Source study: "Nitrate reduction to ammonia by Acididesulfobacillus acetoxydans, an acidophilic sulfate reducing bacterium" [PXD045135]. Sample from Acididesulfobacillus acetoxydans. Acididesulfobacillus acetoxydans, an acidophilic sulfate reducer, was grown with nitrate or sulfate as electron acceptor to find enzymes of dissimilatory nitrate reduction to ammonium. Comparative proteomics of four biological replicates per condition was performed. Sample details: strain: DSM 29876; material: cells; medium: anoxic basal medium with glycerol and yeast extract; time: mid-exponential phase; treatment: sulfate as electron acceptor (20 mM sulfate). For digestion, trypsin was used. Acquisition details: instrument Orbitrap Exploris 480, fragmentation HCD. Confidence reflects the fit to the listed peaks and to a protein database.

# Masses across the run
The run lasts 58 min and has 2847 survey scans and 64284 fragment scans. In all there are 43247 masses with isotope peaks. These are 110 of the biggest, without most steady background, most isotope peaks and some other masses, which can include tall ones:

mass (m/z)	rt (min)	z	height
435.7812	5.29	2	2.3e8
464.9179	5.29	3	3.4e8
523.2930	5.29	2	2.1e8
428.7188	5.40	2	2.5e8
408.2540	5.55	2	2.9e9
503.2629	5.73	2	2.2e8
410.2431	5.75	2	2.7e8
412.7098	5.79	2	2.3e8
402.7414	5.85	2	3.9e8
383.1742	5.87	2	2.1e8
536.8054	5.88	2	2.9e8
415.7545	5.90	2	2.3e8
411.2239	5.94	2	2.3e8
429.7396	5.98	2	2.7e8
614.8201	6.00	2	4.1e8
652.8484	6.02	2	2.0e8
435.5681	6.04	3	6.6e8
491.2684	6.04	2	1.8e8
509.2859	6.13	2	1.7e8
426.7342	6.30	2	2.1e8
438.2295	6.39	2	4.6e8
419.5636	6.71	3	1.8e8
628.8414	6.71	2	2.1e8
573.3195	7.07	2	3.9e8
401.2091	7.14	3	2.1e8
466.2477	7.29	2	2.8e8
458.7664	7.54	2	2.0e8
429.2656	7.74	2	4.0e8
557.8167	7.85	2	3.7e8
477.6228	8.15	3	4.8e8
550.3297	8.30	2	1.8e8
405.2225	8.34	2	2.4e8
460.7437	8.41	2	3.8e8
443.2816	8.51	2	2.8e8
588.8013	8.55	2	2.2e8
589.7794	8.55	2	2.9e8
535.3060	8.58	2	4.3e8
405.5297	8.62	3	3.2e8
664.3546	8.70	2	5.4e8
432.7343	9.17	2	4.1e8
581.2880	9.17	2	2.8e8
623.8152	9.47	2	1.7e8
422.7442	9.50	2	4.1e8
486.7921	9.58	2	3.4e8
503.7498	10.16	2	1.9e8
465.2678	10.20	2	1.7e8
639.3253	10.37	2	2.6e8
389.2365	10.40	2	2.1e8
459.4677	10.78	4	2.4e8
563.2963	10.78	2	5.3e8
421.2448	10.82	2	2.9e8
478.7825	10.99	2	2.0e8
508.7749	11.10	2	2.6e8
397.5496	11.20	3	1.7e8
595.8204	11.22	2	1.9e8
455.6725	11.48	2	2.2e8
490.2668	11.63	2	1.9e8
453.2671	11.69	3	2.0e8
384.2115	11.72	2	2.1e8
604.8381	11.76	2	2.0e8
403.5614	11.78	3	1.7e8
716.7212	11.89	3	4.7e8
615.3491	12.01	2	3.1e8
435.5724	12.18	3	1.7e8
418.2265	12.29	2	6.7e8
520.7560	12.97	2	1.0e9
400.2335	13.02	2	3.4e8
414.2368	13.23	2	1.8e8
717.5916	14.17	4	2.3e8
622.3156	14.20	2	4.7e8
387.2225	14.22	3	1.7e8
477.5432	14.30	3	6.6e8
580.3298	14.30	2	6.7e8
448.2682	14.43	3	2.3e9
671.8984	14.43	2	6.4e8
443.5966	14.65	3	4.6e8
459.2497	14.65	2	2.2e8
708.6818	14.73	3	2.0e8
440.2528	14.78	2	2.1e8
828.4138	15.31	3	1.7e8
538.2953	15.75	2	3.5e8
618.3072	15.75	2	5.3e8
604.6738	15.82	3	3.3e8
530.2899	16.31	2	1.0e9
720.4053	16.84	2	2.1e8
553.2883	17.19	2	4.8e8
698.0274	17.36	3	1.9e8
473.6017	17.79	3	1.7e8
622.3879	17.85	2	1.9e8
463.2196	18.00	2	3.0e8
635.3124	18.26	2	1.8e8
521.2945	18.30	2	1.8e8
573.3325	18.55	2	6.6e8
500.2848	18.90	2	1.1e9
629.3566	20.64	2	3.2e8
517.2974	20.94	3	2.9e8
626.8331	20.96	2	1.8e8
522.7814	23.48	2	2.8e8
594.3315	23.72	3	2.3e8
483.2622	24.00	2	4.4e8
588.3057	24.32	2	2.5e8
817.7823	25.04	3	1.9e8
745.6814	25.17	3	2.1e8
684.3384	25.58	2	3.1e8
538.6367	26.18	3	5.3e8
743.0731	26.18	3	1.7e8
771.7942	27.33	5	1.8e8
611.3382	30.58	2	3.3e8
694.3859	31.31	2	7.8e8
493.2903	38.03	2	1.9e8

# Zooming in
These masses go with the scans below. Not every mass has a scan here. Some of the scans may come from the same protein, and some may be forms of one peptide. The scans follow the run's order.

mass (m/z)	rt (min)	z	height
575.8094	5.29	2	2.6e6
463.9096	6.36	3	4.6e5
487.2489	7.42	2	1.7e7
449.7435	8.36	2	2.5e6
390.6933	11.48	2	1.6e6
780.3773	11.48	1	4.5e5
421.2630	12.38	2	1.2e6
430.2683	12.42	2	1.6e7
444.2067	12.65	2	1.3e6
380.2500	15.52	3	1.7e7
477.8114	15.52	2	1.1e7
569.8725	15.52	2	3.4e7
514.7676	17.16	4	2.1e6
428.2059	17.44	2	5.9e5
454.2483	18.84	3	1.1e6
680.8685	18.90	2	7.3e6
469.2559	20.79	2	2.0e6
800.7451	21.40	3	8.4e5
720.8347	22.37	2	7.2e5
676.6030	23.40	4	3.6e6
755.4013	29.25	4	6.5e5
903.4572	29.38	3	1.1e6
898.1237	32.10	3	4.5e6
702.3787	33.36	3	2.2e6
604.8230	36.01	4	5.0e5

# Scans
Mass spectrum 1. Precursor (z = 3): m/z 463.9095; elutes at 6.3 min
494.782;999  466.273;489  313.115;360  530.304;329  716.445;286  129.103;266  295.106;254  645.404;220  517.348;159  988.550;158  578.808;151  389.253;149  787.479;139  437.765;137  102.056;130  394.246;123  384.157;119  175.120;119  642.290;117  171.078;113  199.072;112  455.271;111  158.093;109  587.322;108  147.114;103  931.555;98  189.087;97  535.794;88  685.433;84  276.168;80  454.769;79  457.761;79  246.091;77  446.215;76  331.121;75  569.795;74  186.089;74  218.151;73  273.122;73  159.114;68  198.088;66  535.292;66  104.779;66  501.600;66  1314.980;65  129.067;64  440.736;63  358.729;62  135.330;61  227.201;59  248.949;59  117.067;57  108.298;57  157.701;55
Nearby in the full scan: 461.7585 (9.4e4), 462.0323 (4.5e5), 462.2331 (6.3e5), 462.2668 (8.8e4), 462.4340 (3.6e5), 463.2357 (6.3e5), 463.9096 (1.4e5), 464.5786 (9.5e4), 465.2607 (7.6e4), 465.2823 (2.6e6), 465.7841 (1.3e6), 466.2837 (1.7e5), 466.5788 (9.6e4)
Interpretation: ESNAGGSAAQKLTR (prob. 0.99)
Annotation:
494.782,y10^2
466.273,y9^2
313.115,b3-H2O
530.304,y11^2
716.445,y6
645.404,y5
517.348,y4
988.550,y10
578.808,y12-NH3^2
389.253,y3
787.479,y7
437.765,y8^2
102.056,a1
394.246,y7^2
384.157,b4-H2O
175.120,y1
199.072,b2-H2O
158.093,y1-NH3
587.322,y12^2
189.087,a2
276.168,y2
457.761,y9-NH3^2
331.121,b3
186.089,NA internal
273.122,SNA internal
129.067,AG internal
358.729,y6^2

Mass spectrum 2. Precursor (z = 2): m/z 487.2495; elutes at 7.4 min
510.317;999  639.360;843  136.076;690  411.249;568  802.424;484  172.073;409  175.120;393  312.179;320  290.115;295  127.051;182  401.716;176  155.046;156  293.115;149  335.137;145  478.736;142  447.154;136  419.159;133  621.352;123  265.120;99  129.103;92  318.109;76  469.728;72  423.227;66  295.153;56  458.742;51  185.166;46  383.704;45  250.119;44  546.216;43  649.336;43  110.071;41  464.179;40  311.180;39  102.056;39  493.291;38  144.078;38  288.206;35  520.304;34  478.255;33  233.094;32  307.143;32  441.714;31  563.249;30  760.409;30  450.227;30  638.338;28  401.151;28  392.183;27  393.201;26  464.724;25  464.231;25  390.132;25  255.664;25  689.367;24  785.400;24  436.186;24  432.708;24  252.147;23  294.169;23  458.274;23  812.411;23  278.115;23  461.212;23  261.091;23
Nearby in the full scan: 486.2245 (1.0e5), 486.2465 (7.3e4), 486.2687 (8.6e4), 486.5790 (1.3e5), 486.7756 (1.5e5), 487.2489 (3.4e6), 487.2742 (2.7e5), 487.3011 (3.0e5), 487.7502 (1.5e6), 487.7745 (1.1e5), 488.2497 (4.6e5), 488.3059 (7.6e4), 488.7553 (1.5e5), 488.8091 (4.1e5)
Interpretation: GNYEVVHR (prob. 0.99)
Annotation:
510.317,y4
639.360,y5
136.076,Imm-Y
411.249,y3
802.424,y6
172.073,b2
175.120,y1
312.179,y2
401.716,y6^2
155.046,b2-NH3
293.115,YE internal
335.137,b3
478.736,parent-NH3^2
447.154,b4-NH3
621.352,y5-H2O
265.120,YE-CO internal
318.109,b3-NH3
295.153,y2-NH3
458.742,y7^2
250.119,NY-CO internal
110.071,Imm-H
464.179,b4
311.180,y5-H2O^2
102.056,Imm-E
493.291,y4-NH3
144.078,a2
307.143,a3
563.249,b5
450.227,y7-NH3^2
392.183,YEV internal
393.201,y6-NH3^2
255.664,y4^2
785.400,y6-NH3
436.186,a4
294.169,y2-H2O
278.115,NY internal

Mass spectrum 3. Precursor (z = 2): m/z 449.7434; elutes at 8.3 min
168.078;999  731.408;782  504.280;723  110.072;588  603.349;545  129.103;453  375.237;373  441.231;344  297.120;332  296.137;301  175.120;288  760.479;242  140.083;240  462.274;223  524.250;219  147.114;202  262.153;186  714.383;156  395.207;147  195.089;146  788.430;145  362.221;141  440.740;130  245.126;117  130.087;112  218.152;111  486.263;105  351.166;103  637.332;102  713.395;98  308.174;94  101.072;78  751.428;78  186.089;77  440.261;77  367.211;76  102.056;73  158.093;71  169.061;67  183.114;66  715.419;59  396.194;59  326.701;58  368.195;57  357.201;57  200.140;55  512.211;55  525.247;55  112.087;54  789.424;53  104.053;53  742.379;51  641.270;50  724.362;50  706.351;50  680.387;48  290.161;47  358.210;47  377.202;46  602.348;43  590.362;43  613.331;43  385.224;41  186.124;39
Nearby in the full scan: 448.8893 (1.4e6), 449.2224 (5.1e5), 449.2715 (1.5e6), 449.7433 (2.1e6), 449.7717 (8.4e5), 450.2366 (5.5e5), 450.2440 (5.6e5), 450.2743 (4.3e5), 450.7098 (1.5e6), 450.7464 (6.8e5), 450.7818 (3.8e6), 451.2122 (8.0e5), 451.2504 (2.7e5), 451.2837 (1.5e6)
Interpretation: not identified

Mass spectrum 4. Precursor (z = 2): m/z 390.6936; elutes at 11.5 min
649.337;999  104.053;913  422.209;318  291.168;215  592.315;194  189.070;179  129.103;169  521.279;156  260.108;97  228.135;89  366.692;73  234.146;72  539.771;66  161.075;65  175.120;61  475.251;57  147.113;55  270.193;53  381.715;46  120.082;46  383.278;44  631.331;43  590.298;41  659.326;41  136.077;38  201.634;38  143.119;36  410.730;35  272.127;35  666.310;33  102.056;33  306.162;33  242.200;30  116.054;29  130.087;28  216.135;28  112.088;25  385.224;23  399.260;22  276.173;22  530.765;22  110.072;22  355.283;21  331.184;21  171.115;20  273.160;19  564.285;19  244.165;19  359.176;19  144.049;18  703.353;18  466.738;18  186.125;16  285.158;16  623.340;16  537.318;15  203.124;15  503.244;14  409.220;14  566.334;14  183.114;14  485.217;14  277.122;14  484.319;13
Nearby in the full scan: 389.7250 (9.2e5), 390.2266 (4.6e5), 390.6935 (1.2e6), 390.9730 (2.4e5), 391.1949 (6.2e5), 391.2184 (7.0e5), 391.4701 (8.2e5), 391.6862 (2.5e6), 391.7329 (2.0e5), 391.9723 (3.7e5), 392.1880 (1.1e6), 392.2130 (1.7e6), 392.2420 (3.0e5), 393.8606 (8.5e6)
Interpretation: MGAVMGSK (prob. 0.99)
Annotation:
649.337,y7
104.053,Imm-M
422.209,y4
291.168,y3
592.315,y6
189.070,b2
129.103,y1-H2O
521.279,y5
260.108,b3
228.135,GAV internal
234.146,y2
161.075,a2
147.113,y1
631.331,y7-H2O
143.119,AV-CO internal
130.087,y1-NH3
216.135,y2-H2O
331.184,a4
171.115,AV internal
273.160,y3-H2O
359.176,b4

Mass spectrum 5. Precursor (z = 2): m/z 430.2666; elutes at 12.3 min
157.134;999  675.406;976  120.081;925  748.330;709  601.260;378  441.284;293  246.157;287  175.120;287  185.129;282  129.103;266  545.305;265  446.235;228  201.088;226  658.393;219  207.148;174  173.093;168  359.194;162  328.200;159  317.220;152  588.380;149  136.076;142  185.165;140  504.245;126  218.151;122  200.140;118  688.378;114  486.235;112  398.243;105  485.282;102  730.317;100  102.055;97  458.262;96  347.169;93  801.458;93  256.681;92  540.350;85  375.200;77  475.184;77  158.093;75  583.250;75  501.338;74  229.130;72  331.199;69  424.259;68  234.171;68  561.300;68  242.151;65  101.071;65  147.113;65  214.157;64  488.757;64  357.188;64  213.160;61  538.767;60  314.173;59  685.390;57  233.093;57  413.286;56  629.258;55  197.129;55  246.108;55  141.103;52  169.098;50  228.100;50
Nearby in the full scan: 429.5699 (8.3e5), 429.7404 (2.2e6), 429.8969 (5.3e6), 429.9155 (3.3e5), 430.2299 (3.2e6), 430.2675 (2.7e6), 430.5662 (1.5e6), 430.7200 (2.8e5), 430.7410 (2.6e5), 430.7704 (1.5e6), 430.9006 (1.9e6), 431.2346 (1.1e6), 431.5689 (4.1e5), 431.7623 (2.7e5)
Interpretation: ALSSAIVAK (prob. 0.99)
Annotation:
157.134,a2
675.406,y7
185.129,b2
129.103,y1-H2O
359.194,b4
317.220,y3
218.151,y2
200.140,y2-H2O
501.338,y5
331.199,a4
147.113,y1
246.108,SSA internal
228.100,SSA-H2O internal
Probable second peptide in the scan: AEIVVGDR (2+), giving y1 175.120, b2 201.088, b3 314.173, y3 347.169, y4 446.235, y5 545.305, y6 658.393

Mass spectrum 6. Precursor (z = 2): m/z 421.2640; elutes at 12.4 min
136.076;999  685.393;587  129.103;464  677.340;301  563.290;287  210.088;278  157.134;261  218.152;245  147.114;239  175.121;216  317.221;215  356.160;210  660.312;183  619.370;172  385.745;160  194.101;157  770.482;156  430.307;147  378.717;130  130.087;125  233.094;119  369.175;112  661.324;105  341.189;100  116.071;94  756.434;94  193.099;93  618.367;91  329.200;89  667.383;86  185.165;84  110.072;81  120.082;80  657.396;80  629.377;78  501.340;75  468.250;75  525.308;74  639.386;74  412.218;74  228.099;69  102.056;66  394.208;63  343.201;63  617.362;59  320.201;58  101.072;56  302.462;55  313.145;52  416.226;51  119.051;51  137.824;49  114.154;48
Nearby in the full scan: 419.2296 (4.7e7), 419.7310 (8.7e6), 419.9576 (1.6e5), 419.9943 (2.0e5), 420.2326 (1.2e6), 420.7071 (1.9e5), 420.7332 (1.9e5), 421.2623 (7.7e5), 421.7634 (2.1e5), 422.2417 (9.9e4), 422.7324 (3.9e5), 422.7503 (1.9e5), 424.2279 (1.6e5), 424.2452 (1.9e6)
Interpretation: ALS[Dehydrated]SAIVAK (prob. 0.45); ALSS[Dehydrated]AIVAK (prob. 0.45)
The fragments leave the site open.
Annotation, taking the likeliest candidate:
129.103,y1-H2O
210.088,S[Dehydrated]SA-H2O internal
157.134,a2
218.152,y2
147.114,y1
317.221,y3
385.745,y8^2
770.482,y8
430.307,y4
130.087,y1-NH3
341.189,b4
329.200,y7^2
657.396,y7
501.340,y5
525.308,b6
639.386,y7-H2O
412.218,b5
228.099,S[Dehydrated]SA internal
394.208,b5-H2O
320.201,y7-H2O^2

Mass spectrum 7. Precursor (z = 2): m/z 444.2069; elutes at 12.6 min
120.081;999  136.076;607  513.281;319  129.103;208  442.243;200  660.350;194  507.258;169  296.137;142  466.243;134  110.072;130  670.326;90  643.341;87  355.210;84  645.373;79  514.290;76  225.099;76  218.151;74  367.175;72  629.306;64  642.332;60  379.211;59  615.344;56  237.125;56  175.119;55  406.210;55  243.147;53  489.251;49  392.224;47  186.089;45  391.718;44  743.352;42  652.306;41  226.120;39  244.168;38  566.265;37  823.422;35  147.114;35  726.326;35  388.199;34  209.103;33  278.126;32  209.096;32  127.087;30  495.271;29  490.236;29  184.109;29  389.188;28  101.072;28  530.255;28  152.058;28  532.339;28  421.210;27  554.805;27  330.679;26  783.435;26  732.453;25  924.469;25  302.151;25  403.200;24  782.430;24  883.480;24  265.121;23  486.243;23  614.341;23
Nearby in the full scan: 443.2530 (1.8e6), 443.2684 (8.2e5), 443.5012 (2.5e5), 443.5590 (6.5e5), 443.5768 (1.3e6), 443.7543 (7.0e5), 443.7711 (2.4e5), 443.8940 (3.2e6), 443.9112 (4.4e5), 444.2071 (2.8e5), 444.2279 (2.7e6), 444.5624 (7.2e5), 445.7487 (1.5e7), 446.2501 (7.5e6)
Interpretation: GSNYSFGR (prob. 0.99)
Annotation:
120.081,Imm-F
136.076,Imm-Y
466.243,y4
629.306,y5
379.211,y3
175.119,y1
743.352,y6
726.326,y6-NH3
Probable second peptide in the scan: NKYTYFASHAK (3+), giving y1 147.114, y2 218.151, b2 243.147, y3 355.210, b3 406.210, y4 442.243, b4 507.258, y5 513.281, y6 660.350, b5 670.326

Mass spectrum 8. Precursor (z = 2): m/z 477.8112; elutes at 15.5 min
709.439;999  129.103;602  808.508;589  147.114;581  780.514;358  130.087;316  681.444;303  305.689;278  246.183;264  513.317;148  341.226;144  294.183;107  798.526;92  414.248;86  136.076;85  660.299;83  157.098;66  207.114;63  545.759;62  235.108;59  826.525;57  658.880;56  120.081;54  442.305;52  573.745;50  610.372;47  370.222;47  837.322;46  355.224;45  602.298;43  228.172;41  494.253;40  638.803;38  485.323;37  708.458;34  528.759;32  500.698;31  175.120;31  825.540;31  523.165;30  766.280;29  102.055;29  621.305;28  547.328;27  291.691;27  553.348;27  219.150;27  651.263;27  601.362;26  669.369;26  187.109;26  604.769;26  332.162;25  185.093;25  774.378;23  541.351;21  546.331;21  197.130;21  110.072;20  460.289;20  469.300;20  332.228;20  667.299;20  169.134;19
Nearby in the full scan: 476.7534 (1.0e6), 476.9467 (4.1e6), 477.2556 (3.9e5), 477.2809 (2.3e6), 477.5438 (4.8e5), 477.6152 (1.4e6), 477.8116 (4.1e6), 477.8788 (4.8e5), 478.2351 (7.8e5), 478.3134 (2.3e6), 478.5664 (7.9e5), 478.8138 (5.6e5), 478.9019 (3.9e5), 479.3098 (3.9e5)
Interpretation: GVTRVPVVK (prob. 0.99)
Annotation:
709.439,b7
129.103,a2
808.508,b8
147.114,y1
780.514,y7-H2O
130.087,y1-NH3
681.444,a7
305.689,b6^2
246.183,y2
513.317,b5
798.526,y7
414.248,b4
157.098,b2
442.305,y4
610.372,b6
355.224,b7^2
228.172,y2-H2O
485.323,a5
197.130,VP internal
469.300,parent-NH3^2
169.134,VP-CO internal

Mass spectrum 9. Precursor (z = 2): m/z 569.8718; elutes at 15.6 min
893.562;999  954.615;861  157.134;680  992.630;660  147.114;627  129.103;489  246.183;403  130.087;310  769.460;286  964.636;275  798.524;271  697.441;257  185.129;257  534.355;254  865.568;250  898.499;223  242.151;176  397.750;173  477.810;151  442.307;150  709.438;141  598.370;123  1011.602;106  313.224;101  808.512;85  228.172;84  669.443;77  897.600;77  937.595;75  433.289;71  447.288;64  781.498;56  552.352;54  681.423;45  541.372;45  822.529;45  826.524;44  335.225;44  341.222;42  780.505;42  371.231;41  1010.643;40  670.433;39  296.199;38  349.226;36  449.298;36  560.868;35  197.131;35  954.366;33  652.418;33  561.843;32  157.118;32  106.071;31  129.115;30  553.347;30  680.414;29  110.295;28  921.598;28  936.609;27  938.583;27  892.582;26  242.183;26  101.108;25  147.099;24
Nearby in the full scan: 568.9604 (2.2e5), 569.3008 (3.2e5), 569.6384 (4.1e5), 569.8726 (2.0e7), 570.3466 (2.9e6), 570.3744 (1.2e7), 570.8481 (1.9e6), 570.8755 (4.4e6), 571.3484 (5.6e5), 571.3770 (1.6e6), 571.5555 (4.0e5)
Against scan 8, this peptide measures about 184.12 Da heavier. The two peak together, so the shorter may have broken off the longer in the ion source. Recurring here: that scan's y1, y2, y4 and y7. Moved by the same mass, divided by the ion's charge: scan 8's b2 to 341.222 (b4 here), b4 to 598.370 (b6 here), b5 to 697.441 (b7 here), b6^2 to 397.750 (b8^2 here), b7 to 893.562 (b9 here).
Interpretation: ALGVTRVPVVK (prob. 0.99)
Annotation:
893.562,b9
954.615,y9
157.134,a2
992.630,b10
147.114,y1
129.103,y1-H2O
246.183,y2
130.087,y1-NH3
964.636,a10
798.524,y7
697.441,b7
185.129,b2
534.355,y10^2
865.568,a9
242.151,b3
397.750,b8^2
477.810,y9^2
442.307,y4
598.370,b6
313.224,a4
228.172,y2-H2O
669.443,a7
897.600,y8
937.595,y9-NH3
447.288,b9^2
781.498,y7-NH3
541.372,y5
341.222,b4
780.505,y7-H2O
371.231,LGVT internal
296.199,VPV internal
349.226,b7^2
449.298,y8^2
560.868,parent-H2O^2
197.131,VP internal
129.115,Imm-R
680.414,b7-NH3
936.609,y9-H2O
101.108,Imm-K

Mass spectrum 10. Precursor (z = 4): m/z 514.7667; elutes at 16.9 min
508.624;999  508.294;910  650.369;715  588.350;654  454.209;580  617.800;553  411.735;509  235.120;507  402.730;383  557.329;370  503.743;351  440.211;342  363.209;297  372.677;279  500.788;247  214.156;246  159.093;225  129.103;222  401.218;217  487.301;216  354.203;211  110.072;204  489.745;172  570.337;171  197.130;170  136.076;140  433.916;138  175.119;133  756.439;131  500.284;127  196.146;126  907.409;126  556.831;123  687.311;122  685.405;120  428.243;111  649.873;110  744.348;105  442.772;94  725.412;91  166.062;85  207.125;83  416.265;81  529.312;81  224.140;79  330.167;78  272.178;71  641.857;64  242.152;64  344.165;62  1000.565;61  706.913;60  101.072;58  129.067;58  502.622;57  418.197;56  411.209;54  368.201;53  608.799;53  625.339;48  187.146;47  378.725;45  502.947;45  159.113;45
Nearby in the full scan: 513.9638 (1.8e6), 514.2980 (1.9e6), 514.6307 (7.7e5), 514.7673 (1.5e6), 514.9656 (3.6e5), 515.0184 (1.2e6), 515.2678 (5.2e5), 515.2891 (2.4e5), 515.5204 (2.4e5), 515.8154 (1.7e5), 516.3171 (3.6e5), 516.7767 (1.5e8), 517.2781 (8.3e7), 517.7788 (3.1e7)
Interpretation: TYREHGYVLDPHTAVAAR (prob. 0.99)
Annotation:
588.350,y6
454.209,b7^2
617.800,b10^2
411.735,y8^2
235.120,PH internal
402.730,y8-H2O^2
503.743,b8^2
363.209,y7^2
372.677,b6^2
487.301,y5
354.203,y7-H2O^2
110.072,Imm-H
570.337,y6-H2O
136.076,Imm-Y
175.119,y1
907.409,b7
744.348,b6
725.412,y7
207.125,PH-CO internal
416.265,y4
344.165,b5^2
608.799,b10-H2O^2
Probable second peptide in the scan: QIWLDKAGVKPER (3+), giving b2 242.152, y3 401.218, y4 529.312, y6 685.405, y7 756.439

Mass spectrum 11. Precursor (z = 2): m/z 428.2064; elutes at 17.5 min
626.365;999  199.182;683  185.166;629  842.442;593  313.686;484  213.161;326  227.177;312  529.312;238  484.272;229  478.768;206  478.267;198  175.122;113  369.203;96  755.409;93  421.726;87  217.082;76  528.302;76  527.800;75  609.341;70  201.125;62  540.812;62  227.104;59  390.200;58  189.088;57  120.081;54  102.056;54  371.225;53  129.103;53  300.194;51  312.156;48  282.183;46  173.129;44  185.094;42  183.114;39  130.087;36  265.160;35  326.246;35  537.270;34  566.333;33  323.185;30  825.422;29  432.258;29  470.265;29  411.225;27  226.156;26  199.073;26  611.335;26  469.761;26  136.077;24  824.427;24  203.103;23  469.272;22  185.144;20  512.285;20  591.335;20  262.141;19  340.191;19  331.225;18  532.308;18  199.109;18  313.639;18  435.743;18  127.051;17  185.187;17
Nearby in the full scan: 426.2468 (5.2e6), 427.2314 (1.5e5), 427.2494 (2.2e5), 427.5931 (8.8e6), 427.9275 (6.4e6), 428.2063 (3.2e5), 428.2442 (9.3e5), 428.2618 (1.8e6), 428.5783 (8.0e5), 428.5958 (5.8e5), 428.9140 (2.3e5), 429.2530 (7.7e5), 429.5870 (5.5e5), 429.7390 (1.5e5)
Interpretation: GNFFGADK (prob. 0.90)
Annotation:
390.200,y4
120.081,Imm-F
129.103,y1-H2O
130.087,y1-NH3
537.270,y5
262.141,y2
Probable second peptide in the scan: LLVLSEPPKER (3+), giving b2 227.177, b3 326.246, y3 432.258, y4 529.312, y5 626.365, y6 755.409, y7 842.442

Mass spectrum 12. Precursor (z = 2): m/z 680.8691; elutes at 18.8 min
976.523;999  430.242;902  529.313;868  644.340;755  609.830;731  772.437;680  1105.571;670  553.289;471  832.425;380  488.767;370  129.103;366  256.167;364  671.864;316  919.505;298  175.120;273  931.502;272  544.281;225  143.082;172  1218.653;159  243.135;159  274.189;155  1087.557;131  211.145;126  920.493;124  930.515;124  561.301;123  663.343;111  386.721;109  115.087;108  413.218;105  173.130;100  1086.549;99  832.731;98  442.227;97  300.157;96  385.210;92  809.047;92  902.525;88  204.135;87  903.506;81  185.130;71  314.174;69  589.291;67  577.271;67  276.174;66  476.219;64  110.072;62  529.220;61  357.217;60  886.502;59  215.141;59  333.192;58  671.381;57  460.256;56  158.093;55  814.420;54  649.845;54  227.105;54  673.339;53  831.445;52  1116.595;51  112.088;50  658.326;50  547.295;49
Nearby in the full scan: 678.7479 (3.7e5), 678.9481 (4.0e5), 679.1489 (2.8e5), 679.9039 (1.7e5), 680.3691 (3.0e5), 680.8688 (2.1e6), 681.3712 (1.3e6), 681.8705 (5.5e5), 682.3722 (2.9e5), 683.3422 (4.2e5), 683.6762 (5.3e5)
Interpretation: AALEGFKDVPGTR (prob. 0.99)
Annotation:
976.523,y9
430.242,y4
529.313,y5
644.340,y6
609.830,y11^2
772.437,y7
1105.571,y10
553.289,y10^2
832.425,b8
488.767,y9^2
256.167,b3
671.864,parent-H2O^2
919.505,y8
175.120,y1
931.502,b9
544.281,y10-H2O^2
143.082,b2
1218.653,y11
243.135,LE internal
1087.557,y10-H2O
386.721,y7^2
115.087,a2
413.218,y4-NH3
300.157,LEG internal
385.210,b4
185.130,AL internal
314.174,ALE internal
276.174,FK internal
357.217,a4
215.141,LE-CO internal
333.192,y3
460.256,y8^2
158.093,y1-NH3
814.420,b8-H2O
112.088,Imm-R-NH3

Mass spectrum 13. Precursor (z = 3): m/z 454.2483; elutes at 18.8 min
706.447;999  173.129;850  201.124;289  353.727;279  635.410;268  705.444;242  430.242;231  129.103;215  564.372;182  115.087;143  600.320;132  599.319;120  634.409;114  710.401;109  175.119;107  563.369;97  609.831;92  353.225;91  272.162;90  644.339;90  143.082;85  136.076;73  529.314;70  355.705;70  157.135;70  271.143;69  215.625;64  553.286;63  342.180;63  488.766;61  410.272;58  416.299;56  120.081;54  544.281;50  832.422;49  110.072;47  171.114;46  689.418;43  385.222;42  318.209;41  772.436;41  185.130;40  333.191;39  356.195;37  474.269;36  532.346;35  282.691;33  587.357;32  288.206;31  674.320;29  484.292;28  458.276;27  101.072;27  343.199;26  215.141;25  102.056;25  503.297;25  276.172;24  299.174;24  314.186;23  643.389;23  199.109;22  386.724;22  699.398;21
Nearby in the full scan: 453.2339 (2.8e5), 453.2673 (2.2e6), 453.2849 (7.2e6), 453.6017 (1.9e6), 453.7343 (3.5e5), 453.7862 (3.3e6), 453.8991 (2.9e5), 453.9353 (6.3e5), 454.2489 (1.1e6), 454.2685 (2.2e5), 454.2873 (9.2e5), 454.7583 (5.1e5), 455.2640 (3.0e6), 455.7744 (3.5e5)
The same neutral mass as scan 12, at another charge and at about the same time. The peaks in common include scan 12's y4, y5, y6, y7, y7^2, y9^2, y10^2 and y11^2.
Interpretation: AALEGFKDVPGTR (prob. 0.99)
Annotation:
430.242,y4
115.087,a2
175.119,y1
609.831,y11^2
644.339,y6
143.082,b2
529.314,y5
215.625,y4^2
553.286,y10^2
488.766,y9^2
120.081,Imm-F
544.281,y10-H2O^2
832.422,b8
772.436,y7
333.191,y3
102.056,Imm-E
276.172,y2
386.724,y7^2
Probable second peptide in the scan: SIAAFKLR (2+), giving b2 201.124, b3 272.162, y2 288.206, b4 343.199, y3 416.299, y4 563.369, y5 634.409, y6 705.444

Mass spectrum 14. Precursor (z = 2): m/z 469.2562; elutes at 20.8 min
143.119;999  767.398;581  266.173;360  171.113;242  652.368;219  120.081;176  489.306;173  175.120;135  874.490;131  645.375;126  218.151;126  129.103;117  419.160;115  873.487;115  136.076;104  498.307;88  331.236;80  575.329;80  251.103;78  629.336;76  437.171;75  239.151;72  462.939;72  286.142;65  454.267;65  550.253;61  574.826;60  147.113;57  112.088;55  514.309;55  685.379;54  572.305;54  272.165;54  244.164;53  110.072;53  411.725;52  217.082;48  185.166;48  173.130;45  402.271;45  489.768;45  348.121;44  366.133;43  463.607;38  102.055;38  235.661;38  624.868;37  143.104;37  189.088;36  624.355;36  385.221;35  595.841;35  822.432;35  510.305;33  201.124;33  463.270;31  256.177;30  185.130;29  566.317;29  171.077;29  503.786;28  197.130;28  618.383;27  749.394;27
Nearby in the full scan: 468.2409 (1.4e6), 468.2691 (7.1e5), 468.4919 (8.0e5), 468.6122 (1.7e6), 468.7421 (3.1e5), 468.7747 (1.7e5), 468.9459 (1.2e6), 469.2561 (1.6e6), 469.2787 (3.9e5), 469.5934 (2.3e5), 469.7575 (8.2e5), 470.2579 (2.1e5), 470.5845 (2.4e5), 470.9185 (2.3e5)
Interpretation: GLDYSALAK (prob. 0.99)
Annotation:
143.119,a2
767.398,y7
171.113,b2
652.368,y6
489.306,y5
218.151,y2
129.103,y1-H2O
136.076,Imm-Y
331.236,y3
251.103,YS internal
437.171,DYSA internal
286.142,b3
147.113,y1
402.271,y4
348.121,DYS-H2O internal
366.133,DYS internal
201.124,y2-NH3
185.130,AL internal
749.394,y7-H2O
Probable second peptide in the scan: VRELFLDTVRR (3+), giving y1 175.120, b2 256.177, b3 385.221, b4 498.307, b5 645.375, b7 873.487

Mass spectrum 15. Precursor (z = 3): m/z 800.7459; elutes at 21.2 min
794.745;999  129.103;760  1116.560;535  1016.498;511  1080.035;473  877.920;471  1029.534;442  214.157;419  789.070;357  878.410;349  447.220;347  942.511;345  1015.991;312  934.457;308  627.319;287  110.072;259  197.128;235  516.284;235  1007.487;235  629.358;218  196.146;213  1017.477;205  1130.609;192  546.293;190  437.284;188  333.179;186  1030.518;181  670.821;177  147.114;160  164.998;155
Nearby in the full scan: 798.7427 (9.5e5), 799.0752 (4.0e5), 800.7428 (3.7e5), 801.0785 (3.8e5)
Interpretation: QIKYIAIDDSHSSGPELVNGEK (prob. 0.99)
Annotation:
794.745,parent-H2O^3
129.103,y1-H2O
1116.560,y11
1016.498,y19^2+i
1080.035,y20^2
877.920,y17^2
1029.534,y10
214.157,a2
447.220,y4
942.511,y9
1015.991,y19^2
934.457,y18^2
627.319,y12^2
110.072,Imm-H
516.284,b4-NH3
1007.487,y19-NH3^2
629.358,b5-NH3
546.293,y5
333.179,y3
670.821,y13^2
147.114,y1

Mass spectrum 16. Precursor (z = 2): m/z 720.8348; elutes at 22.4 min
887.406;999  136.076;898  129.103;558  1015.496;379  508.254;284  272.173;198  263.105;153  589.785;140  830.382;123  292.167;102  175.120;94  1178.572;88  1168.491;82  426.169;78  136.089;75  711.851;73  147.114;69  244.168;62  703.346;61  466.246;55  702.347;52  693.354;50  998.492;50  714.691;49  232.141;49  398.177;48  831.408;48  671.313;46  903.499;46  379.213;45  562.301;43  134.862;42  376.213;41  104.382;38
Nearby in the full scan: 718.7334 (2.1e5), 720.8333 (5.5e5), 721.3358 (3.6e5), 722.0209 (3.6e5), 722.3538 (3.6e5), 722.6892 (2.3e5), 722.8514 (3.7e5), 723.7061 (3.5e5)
Against scan 7, the neutral mass is about 553.26 Da heavier. The peaks in common include that scan's y1, y3 and y4.
Interpretation: [Acetyl]-GYYKGSNYSFGR (prob. 0.99)
Annotation:
887.406,y8
136.076,Imm-Y
1015.496,y9
508.254,y9^2
263.105,b2
589.785,y10^2
830.382,y7
292.167,YK internal
175.120,y1
1178.572,y10
426.169,b3
466.246,y4
998.492,y9-NH3
232.141,y2
398.177,a3
671.313,y11^2
379.213,y3

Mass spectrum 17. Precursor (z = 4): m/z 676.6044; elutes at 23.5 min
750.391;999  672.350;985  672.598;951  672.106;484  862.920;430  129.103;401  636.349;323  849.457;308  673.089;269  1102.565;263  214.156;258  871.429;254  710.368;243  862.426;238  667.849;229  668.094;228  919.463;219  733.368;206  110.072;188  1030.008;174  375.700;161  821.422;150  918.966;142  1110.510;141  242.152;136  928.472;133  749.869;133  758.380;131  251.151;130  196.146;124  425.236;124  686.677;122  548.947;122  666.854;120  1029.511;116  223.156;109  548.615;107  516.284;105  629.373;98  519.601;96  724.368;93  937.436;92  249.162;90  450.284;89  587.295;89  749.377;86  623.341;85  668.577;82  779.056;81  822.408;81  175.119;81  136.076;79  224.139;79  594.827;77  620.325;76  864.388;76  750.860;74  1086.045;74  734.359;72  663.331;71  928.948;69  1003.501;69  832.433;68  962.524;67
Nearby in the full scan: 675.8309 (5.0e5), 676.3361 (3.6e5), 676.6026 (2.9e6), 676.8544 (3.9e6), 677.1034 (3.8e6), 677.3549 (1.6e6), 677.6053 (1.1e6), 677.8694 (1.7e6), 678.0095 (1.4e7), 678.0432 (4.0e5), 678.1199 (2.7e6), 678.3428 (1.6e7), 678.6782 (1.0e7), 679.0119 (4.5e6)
Against scan 15, the neutral mass is about 303.17 Da heavier. Moved by the same mass, divided by the ion's charge: that scan's y1 to 450.284 (y3 here), y3 to 636.349 (y5 here), y4 to 750.391 (y6 here), y5 to 849.457 (y7 here), y13^2 to 822.408 (y15^2 here).
Interpretation: QIKYIAIDDSHSSGPELVNGEKFR (prob. 0.99)
Annotation:
750.391,y6
672.350,parent-NH3^4
672.598,parent-NH3^4+i
672.106,parent-H2O^4
862.920,b16-NH3^2
636.349,y5
849.457,y7
214.156,a2
871.429,b16^2
710.368,y13^2
862.426,b16-H2O^2
919.463,b17-NH3^2
733.368,y6-NH3
110.072,Imm-H
1030.008,y19^2+i
375.700,y6^2
821.422,y22^3
918.966,b17-H2O^2
242.152,b2
749.869,b14-NH3^2
758.380,b14^2
425.236,y7^2
686.677,y19^3
548.947,y15^3+i
666.854,y12^2
1029.511,y19^2
548.615,y15^3
516.284,b4-NH3
629.373,b5-NH3
519.601,y14^3
724.368,y20^3
937.436,y17^2
450.284,y3
749.377,b14-H2O^2
623.341,y11^2
822.408,y15^2
175.119,y1
136.076,Imm-Y
224.139,b2-H2O
594.827,y10^2
1086.045,y20^2
832.433,y7-NH3

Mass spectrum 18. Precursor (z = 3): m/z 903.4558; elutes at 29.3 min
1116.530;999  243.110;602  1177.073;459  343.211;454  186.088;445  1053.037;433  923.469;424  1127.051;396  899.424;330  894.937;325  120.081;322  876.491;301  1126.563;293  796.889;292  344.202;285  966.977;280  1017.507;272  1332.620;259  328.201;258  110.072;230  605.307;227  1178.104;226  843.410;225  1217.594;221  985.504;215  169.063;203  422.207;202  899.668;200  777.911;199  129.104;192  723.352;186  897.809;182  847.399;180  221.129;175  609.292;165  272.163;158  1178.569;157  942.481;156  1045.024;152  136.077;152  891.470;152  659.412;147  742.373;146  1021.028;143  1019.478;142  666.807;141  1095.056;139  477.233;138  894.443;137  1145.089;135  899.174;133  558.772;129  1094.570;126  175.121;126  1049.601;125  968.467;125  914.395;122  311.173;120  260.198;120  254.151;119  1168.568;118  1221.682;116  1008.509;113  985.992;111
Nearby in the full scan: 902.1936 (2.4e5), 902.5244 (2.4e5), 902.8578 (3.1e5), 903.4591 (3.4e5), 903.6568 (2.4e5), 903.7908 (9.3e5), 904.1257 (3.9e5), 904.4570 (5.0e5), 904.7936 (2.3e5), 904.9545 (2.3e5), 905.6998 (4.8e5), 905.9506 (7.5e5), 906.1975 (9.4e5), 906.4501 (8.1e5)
Interpretation: GQGLTFATSPM[Oxidation]GADHTAGYAVTANILK (prob. 0.90)
Annotation:
243.110,b3
1177.073,y23^2
186.088,b2
1053.037,y21^2
923.469,y18^2
120.081,Imm-F
1126.563,y22^2
966.977,y19^2
1017.507,y20^2
110.072,Imm-H
985.504,y20-CH4SO^2
169.063,b2-NH3
129.104,y1-H2O
272.163,GLT internal
942.481,b10-H2O
136.077,Imm-Y
891.470,y18-CH4SO^2
659.412,y6
1021.028,y21-CH4SO^2
1145.089,y23-CH4SO^2
1049.601,y10
260.198,y2
254.151,GLT-H2O internal
1168.568,y23-NH3^2
1221.682,y12
1008.509,y20-H2O^2

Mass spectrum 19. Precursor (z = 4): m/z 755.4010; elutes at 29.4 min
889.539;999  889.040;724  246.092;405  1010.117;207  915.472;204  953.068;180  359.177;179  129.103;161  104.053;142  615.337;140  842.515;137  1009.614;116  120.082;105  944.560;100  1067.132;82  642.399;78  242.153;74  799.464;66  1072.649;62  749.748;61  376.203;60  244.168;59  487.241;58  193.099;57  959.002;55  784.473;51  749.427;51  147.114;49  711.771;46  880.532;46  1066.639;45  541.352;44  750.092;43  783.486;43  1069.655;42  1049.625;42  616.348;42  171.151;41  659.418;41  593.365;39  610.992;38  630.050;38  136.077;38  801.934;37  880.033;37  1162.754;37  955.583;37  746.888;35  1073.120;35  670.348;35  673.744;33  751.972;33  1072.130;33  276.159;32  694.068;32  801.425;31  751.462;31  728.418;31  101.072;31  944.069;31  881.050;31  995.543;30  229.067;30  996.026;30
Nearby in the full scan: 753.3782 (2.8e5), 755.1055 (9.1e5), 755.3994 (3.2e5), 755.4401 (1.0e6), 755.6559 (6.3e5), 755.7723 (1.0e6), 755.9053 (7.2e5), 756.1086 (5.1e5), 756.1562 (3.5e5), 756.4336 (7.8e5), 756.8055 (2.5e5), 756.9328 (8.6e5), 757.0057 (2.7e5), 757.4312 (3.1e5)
Interpretation: VVKGQGLTFATSPMGADHTAGYAVTANILK (prob. 0.60)
Annotation:
915.472,y18^2
129.103,y1-H2O
104.053,Imm-M
120.082,Imm-F
244.168,y4^2
147.114,y1
783.486,b8
171.151,a2
659.418,y6
136.077,Imm-Y
801.425,y16^2
101.072,Imm-Q
Probable second peptide in the scan: MNIQPLGDRVVIKALPLEEK (3+), giving b2 246.092, y2 276.159, b3 359.177, b4 487.241, y5 615.337, y7 799.464

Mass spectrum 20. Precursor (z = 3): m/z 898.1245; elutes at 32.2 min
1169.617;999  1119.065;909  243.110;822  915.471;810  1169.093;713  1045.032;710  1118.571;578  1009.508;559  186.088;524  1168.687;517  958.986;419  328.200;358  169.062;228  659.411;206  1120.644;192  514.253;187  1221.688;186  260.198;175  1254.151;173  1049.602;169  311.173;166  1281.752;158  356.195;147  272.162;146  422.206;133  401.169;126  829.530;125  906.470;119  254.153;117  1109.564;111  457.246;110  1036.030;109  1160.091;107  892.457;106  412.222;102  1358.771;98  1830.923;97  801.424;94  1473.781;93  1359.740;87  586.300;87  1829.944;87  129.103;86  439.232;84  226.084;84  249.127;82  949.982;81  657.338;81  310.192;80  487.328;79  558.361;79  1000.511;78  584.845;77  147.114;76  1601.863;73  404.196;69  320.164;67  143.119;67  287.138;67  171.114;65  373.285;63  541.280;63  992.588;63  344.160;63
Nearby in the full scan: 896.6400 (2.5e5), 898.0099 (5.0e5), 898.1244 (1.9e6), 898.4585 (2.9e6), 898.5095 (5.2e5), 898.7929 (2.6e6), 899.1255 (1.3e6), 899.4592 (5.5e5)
Compared with scan 18, the neutral mass is about 15.99 Da lighter. Recurring here: that scan's b2, b3, y2, y6, y10 and y12. Moved by the same mass, divided by the ion's charge: scan 18's y18^2 to 915.471, y19^2 to 958.986, y20^2 to 1009.508, y21^2 to 1045.032, y22^2 to 1118.571.
Interpretation: GQGLTFATSPMGADHTAGYAVTANILK (prob. 0.99)
Annotation:
1119.065,y22^2+i
243.110,b3
915.471,y18^2
1169.093,y23^2
1045.032,y21^2
1118.571,y22^2
1009.508,y20^2
186.088,b2
958.986,y19^2
328.200,a4
169.062,b2-NH3
659.411,y6
1120.644,y11
1221.688,y12
260.198,y2
1254.151,y25^2
1049.602,y10
356.195,b4
272.162,GLT internal
829.530,y8
906.470,y18-H2O^2
254.153,GLT-H2O internal
1109.564,y22-H2O^2
457.246,b5
1036.030,y21-H2O^2
1160.091,y23-H2O^2
892.457,parent-NH3^3
1358.771,y13
801.424,y16^2
1473.781,y14
586.300,b6-H2O
1829.944,y18
129.103,y1-H2O
439.232,b5-H2O
226.084,b3-NH3
249.127,TF internal
949.982,y19-H2O^2
657.338,b7-H2O
487.328,y4
558.361,y5
1000.511,y20-H2O^2
147.114,y1
1601.863,y16
320.164,TFA internal
143.119,GL-CO internal
287.138,TAN internal
171.114,GL internal
373.285,y3
992.588,y9

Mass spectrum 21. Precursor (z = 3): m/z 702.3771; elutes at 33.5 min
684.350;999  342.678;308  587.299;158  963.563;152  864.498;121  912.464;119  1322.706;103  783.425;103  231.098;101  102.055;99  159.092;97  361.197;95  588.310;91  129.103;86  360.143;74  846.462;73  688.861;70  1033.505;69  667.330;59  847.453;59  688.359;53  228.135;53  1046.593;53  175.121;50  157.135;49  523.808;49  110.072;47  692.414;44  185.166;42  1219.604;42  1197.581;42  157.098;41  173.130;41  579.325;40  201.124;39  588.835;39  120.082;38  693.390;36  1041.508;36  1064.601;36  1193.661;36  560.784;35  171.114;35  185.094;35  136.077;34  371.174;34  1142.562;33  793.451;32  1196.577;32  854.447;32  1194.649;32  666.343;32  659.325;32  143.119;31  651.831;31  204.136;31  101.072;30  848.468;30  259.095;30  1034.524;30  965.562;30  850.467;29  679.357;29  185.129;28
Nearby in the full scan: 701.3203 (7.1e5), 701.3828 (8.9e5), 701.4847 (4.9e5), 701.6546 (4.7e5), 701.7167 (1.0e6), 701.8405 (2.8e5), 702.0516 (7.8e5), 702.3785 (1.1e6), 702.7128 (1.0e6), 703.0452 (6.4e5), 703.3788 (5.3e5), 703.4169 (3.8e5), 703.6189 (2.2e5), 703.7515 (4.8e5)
Interpretation: INLTHLTAVTEEVPPEWR (prob. 0.99)
Annotation:
684.350,y5
342.678,y5^2
587.299,y4
963.563,b9
864.498,b8
912.464,y7
1322.706,b12
783.425,y6
231.098,TE internal
102.055,Imm-E
159.092,Imm-W
361.197,y2
360.143,TEE internal
667.330,y5-NH3
228.135,b2
1046.593,b10-H2O
175.121,y1
523.808,b10-H2O^2
110.072,Imm-H
692.414,b6
173.130,VT-CO internal
579.325,b5
201.124,VT internal
1041.508,y8
1193.661,b11
171.114,AV internal
1142.562,y9
793.451,b7
666.343,y5-H2O
143.119,AV-CO internal
259.095,EE internal

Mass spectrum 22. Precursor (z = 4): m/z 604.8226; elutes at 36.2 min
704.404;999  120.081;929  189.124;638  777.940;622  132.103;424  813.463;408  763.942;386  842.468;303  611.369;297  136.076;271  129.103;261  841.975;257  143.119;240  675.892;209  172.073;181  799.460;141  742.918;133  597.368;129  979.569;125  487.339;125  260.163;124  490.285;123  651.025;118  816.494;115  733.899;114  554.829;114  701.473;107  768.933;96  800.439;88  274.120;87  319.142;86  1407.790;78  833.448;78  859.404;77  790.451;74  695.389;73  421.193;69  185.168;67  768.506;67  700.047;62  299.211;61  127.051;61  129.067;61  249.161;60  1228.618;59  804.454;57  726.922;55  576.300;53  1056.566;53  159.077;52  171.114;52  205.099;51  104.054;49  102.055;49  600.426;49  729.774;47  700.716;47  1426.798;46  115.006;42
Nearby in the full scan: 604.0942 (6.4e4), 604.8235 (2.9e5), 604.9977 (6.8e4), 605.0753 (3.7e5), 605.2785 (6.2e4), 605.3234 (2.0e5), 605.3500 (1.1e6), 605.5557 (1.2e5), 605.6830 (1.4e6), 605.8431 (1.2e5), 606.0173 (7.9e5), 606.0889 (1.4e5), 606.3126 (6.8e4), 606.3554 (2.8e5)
Interpretation: GNFFGADKISGETLYDTILARK (prob. 0.90)
Annotation:
120.081,Imm-F
136.076,Imm-Y
129.103,y1-H2O
172.073,b2
799.460,y7-NH3
979.569,y8
487.339,y4
490.285,y8^2
651.025,y18^3
816.494,y7
733.899,y13^2
701.473,y6
319.142,b3
790.451,y14^2
700.047,y19^3
102.055,Imm-E
600.426,y5

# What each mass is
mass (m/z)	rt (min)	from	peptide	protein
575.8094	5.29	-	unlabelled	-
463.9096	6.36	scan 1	ESNAGGSAAQKLTR	Aldehyde ferredoxin oxidoreductase (A0A8S0WN67)
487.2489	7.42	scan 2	GNYEVVHR	Aldehyde ferredoxin oxidoreductase (A0A8S0WN67)
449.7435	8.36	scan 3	unlabelled	-
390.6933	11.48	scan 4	MGAVMGSK	Aldehyde ferredoxin oxidoreductase (A0A8S0WN67)
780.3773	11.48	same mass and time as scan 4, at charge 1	MGAVMGSK	Aldehyde ferredoxin oxidoreductase (A0A8S0WN67)
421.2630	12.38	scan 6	ALS[Dehydrated]SAIVAK (site uncertain)	Aldehyde ferredoxin oxidoreductase (A0A8S0WN67)
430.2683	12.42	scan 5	ALSSAIVAK	Aldehyde ferredoxin oxidoreductase (A0A8S0WN67)
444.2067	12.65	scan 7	GSNYSFGR	Peptidase S1C (A0A8S0WE20)
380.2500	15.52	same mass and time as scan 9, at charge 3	ALGVTRVPVVK	Aldehyde ferredoxin oxidoreductase (A0A8S0WN67)
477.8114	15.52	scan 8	GVTRVPVVK	Aldehyde ferredoxin oxidoreductase (A0A8S0WN67)
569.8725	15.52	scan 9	ALGVTRVPVVK	Aldehyde ferredoxin oxidoreductase (A0A8S0WN67)
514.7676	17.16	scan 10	TYREHGYVLDPHTAVAAR	Threonine synthase (A0A8S0WN63)
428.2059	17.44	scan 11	GNFFGADK	Aldehyde ferredoxin oxidoreductase (A0A8S0WN67)
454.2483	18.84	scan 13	AALEGFKDVPGTR	Threonine synthase (A0A8S0WN63)
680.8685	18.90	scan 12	AALEGFKDVPGTR	Threonine synthase (A0A8S0WN63)
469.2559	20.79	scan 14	GLDYSALAK	Threonine synthase (A0A8S0WN63)
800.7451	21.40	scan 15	QIKYIAIDDSHSSGPELVNGEK	Aldehyde ferredoxin oxidoreductase (A0A8S0WN67)
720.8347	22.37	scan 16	[Acetyl]-GYYKGSNYSFGR	Peptidase S1C (A0A8S0WE20)
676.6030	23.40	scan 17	QIKYIAIDDSHSSGPELVNGEKFR	Aldehyde ferredoxin oxidoreductase (A0A8S0WN67)
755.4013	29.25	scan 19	VVKGQGLTFATSPMGADHTAGYAVTANILK (uncertain)	Aldehyde ferredoxin oxidoreductase (A0A8S0WN67), if the peptide is right
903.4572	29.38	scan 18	GQGLTFATSPM[Oxidation]GADHTAGYAVTANILK	Aldehyde ferredoxin oxidoreductase (A0A8S0WN67)
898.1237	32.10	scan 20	GQGLTFATSPMGADHTAGYAVTANILK	Aldehyde ferredoxin oxidoreductase (A0A8S0WN67)
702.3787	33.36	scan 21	INLTHLTAVTEEVPPEWR	Aldehyde ferredoxin oxidoreductase (A0A8S0WN67)
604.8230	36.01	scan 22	GNFFGADKISGETLYDTILARK	Aldehyde ferredoxin oxidoreductase (A0A8S0WN67)

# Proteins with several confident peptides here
- Scans 1, 2, 4, 5, 6, 8, 9, 11, 15, 17, 18, 20, 21 and 22: 12 peptides of Aldehyde ferredoxin oxidoreductase (DEACI_1412, A0A8S0WN67). These scans cover residues 6-23, 29-37, 84-97, 136-143, 187-218, 264-285, 401-411 and 425-451 of its 573 residues. Scan 19 may belong here too.
- Scans 7 and 16: 2 peptides of Peptidase S1C (DEACI_0399, A0A8S0WE20). These scans cover residues 2-13 of its 381 residues.
- Scans 10, 12, 13 and 14: 3 peptides of Threonine synthase (DEACI_1402, A0A8S0WN63). These scans cover residues 44-52, 144-156 and 383-400 of its 491 residues.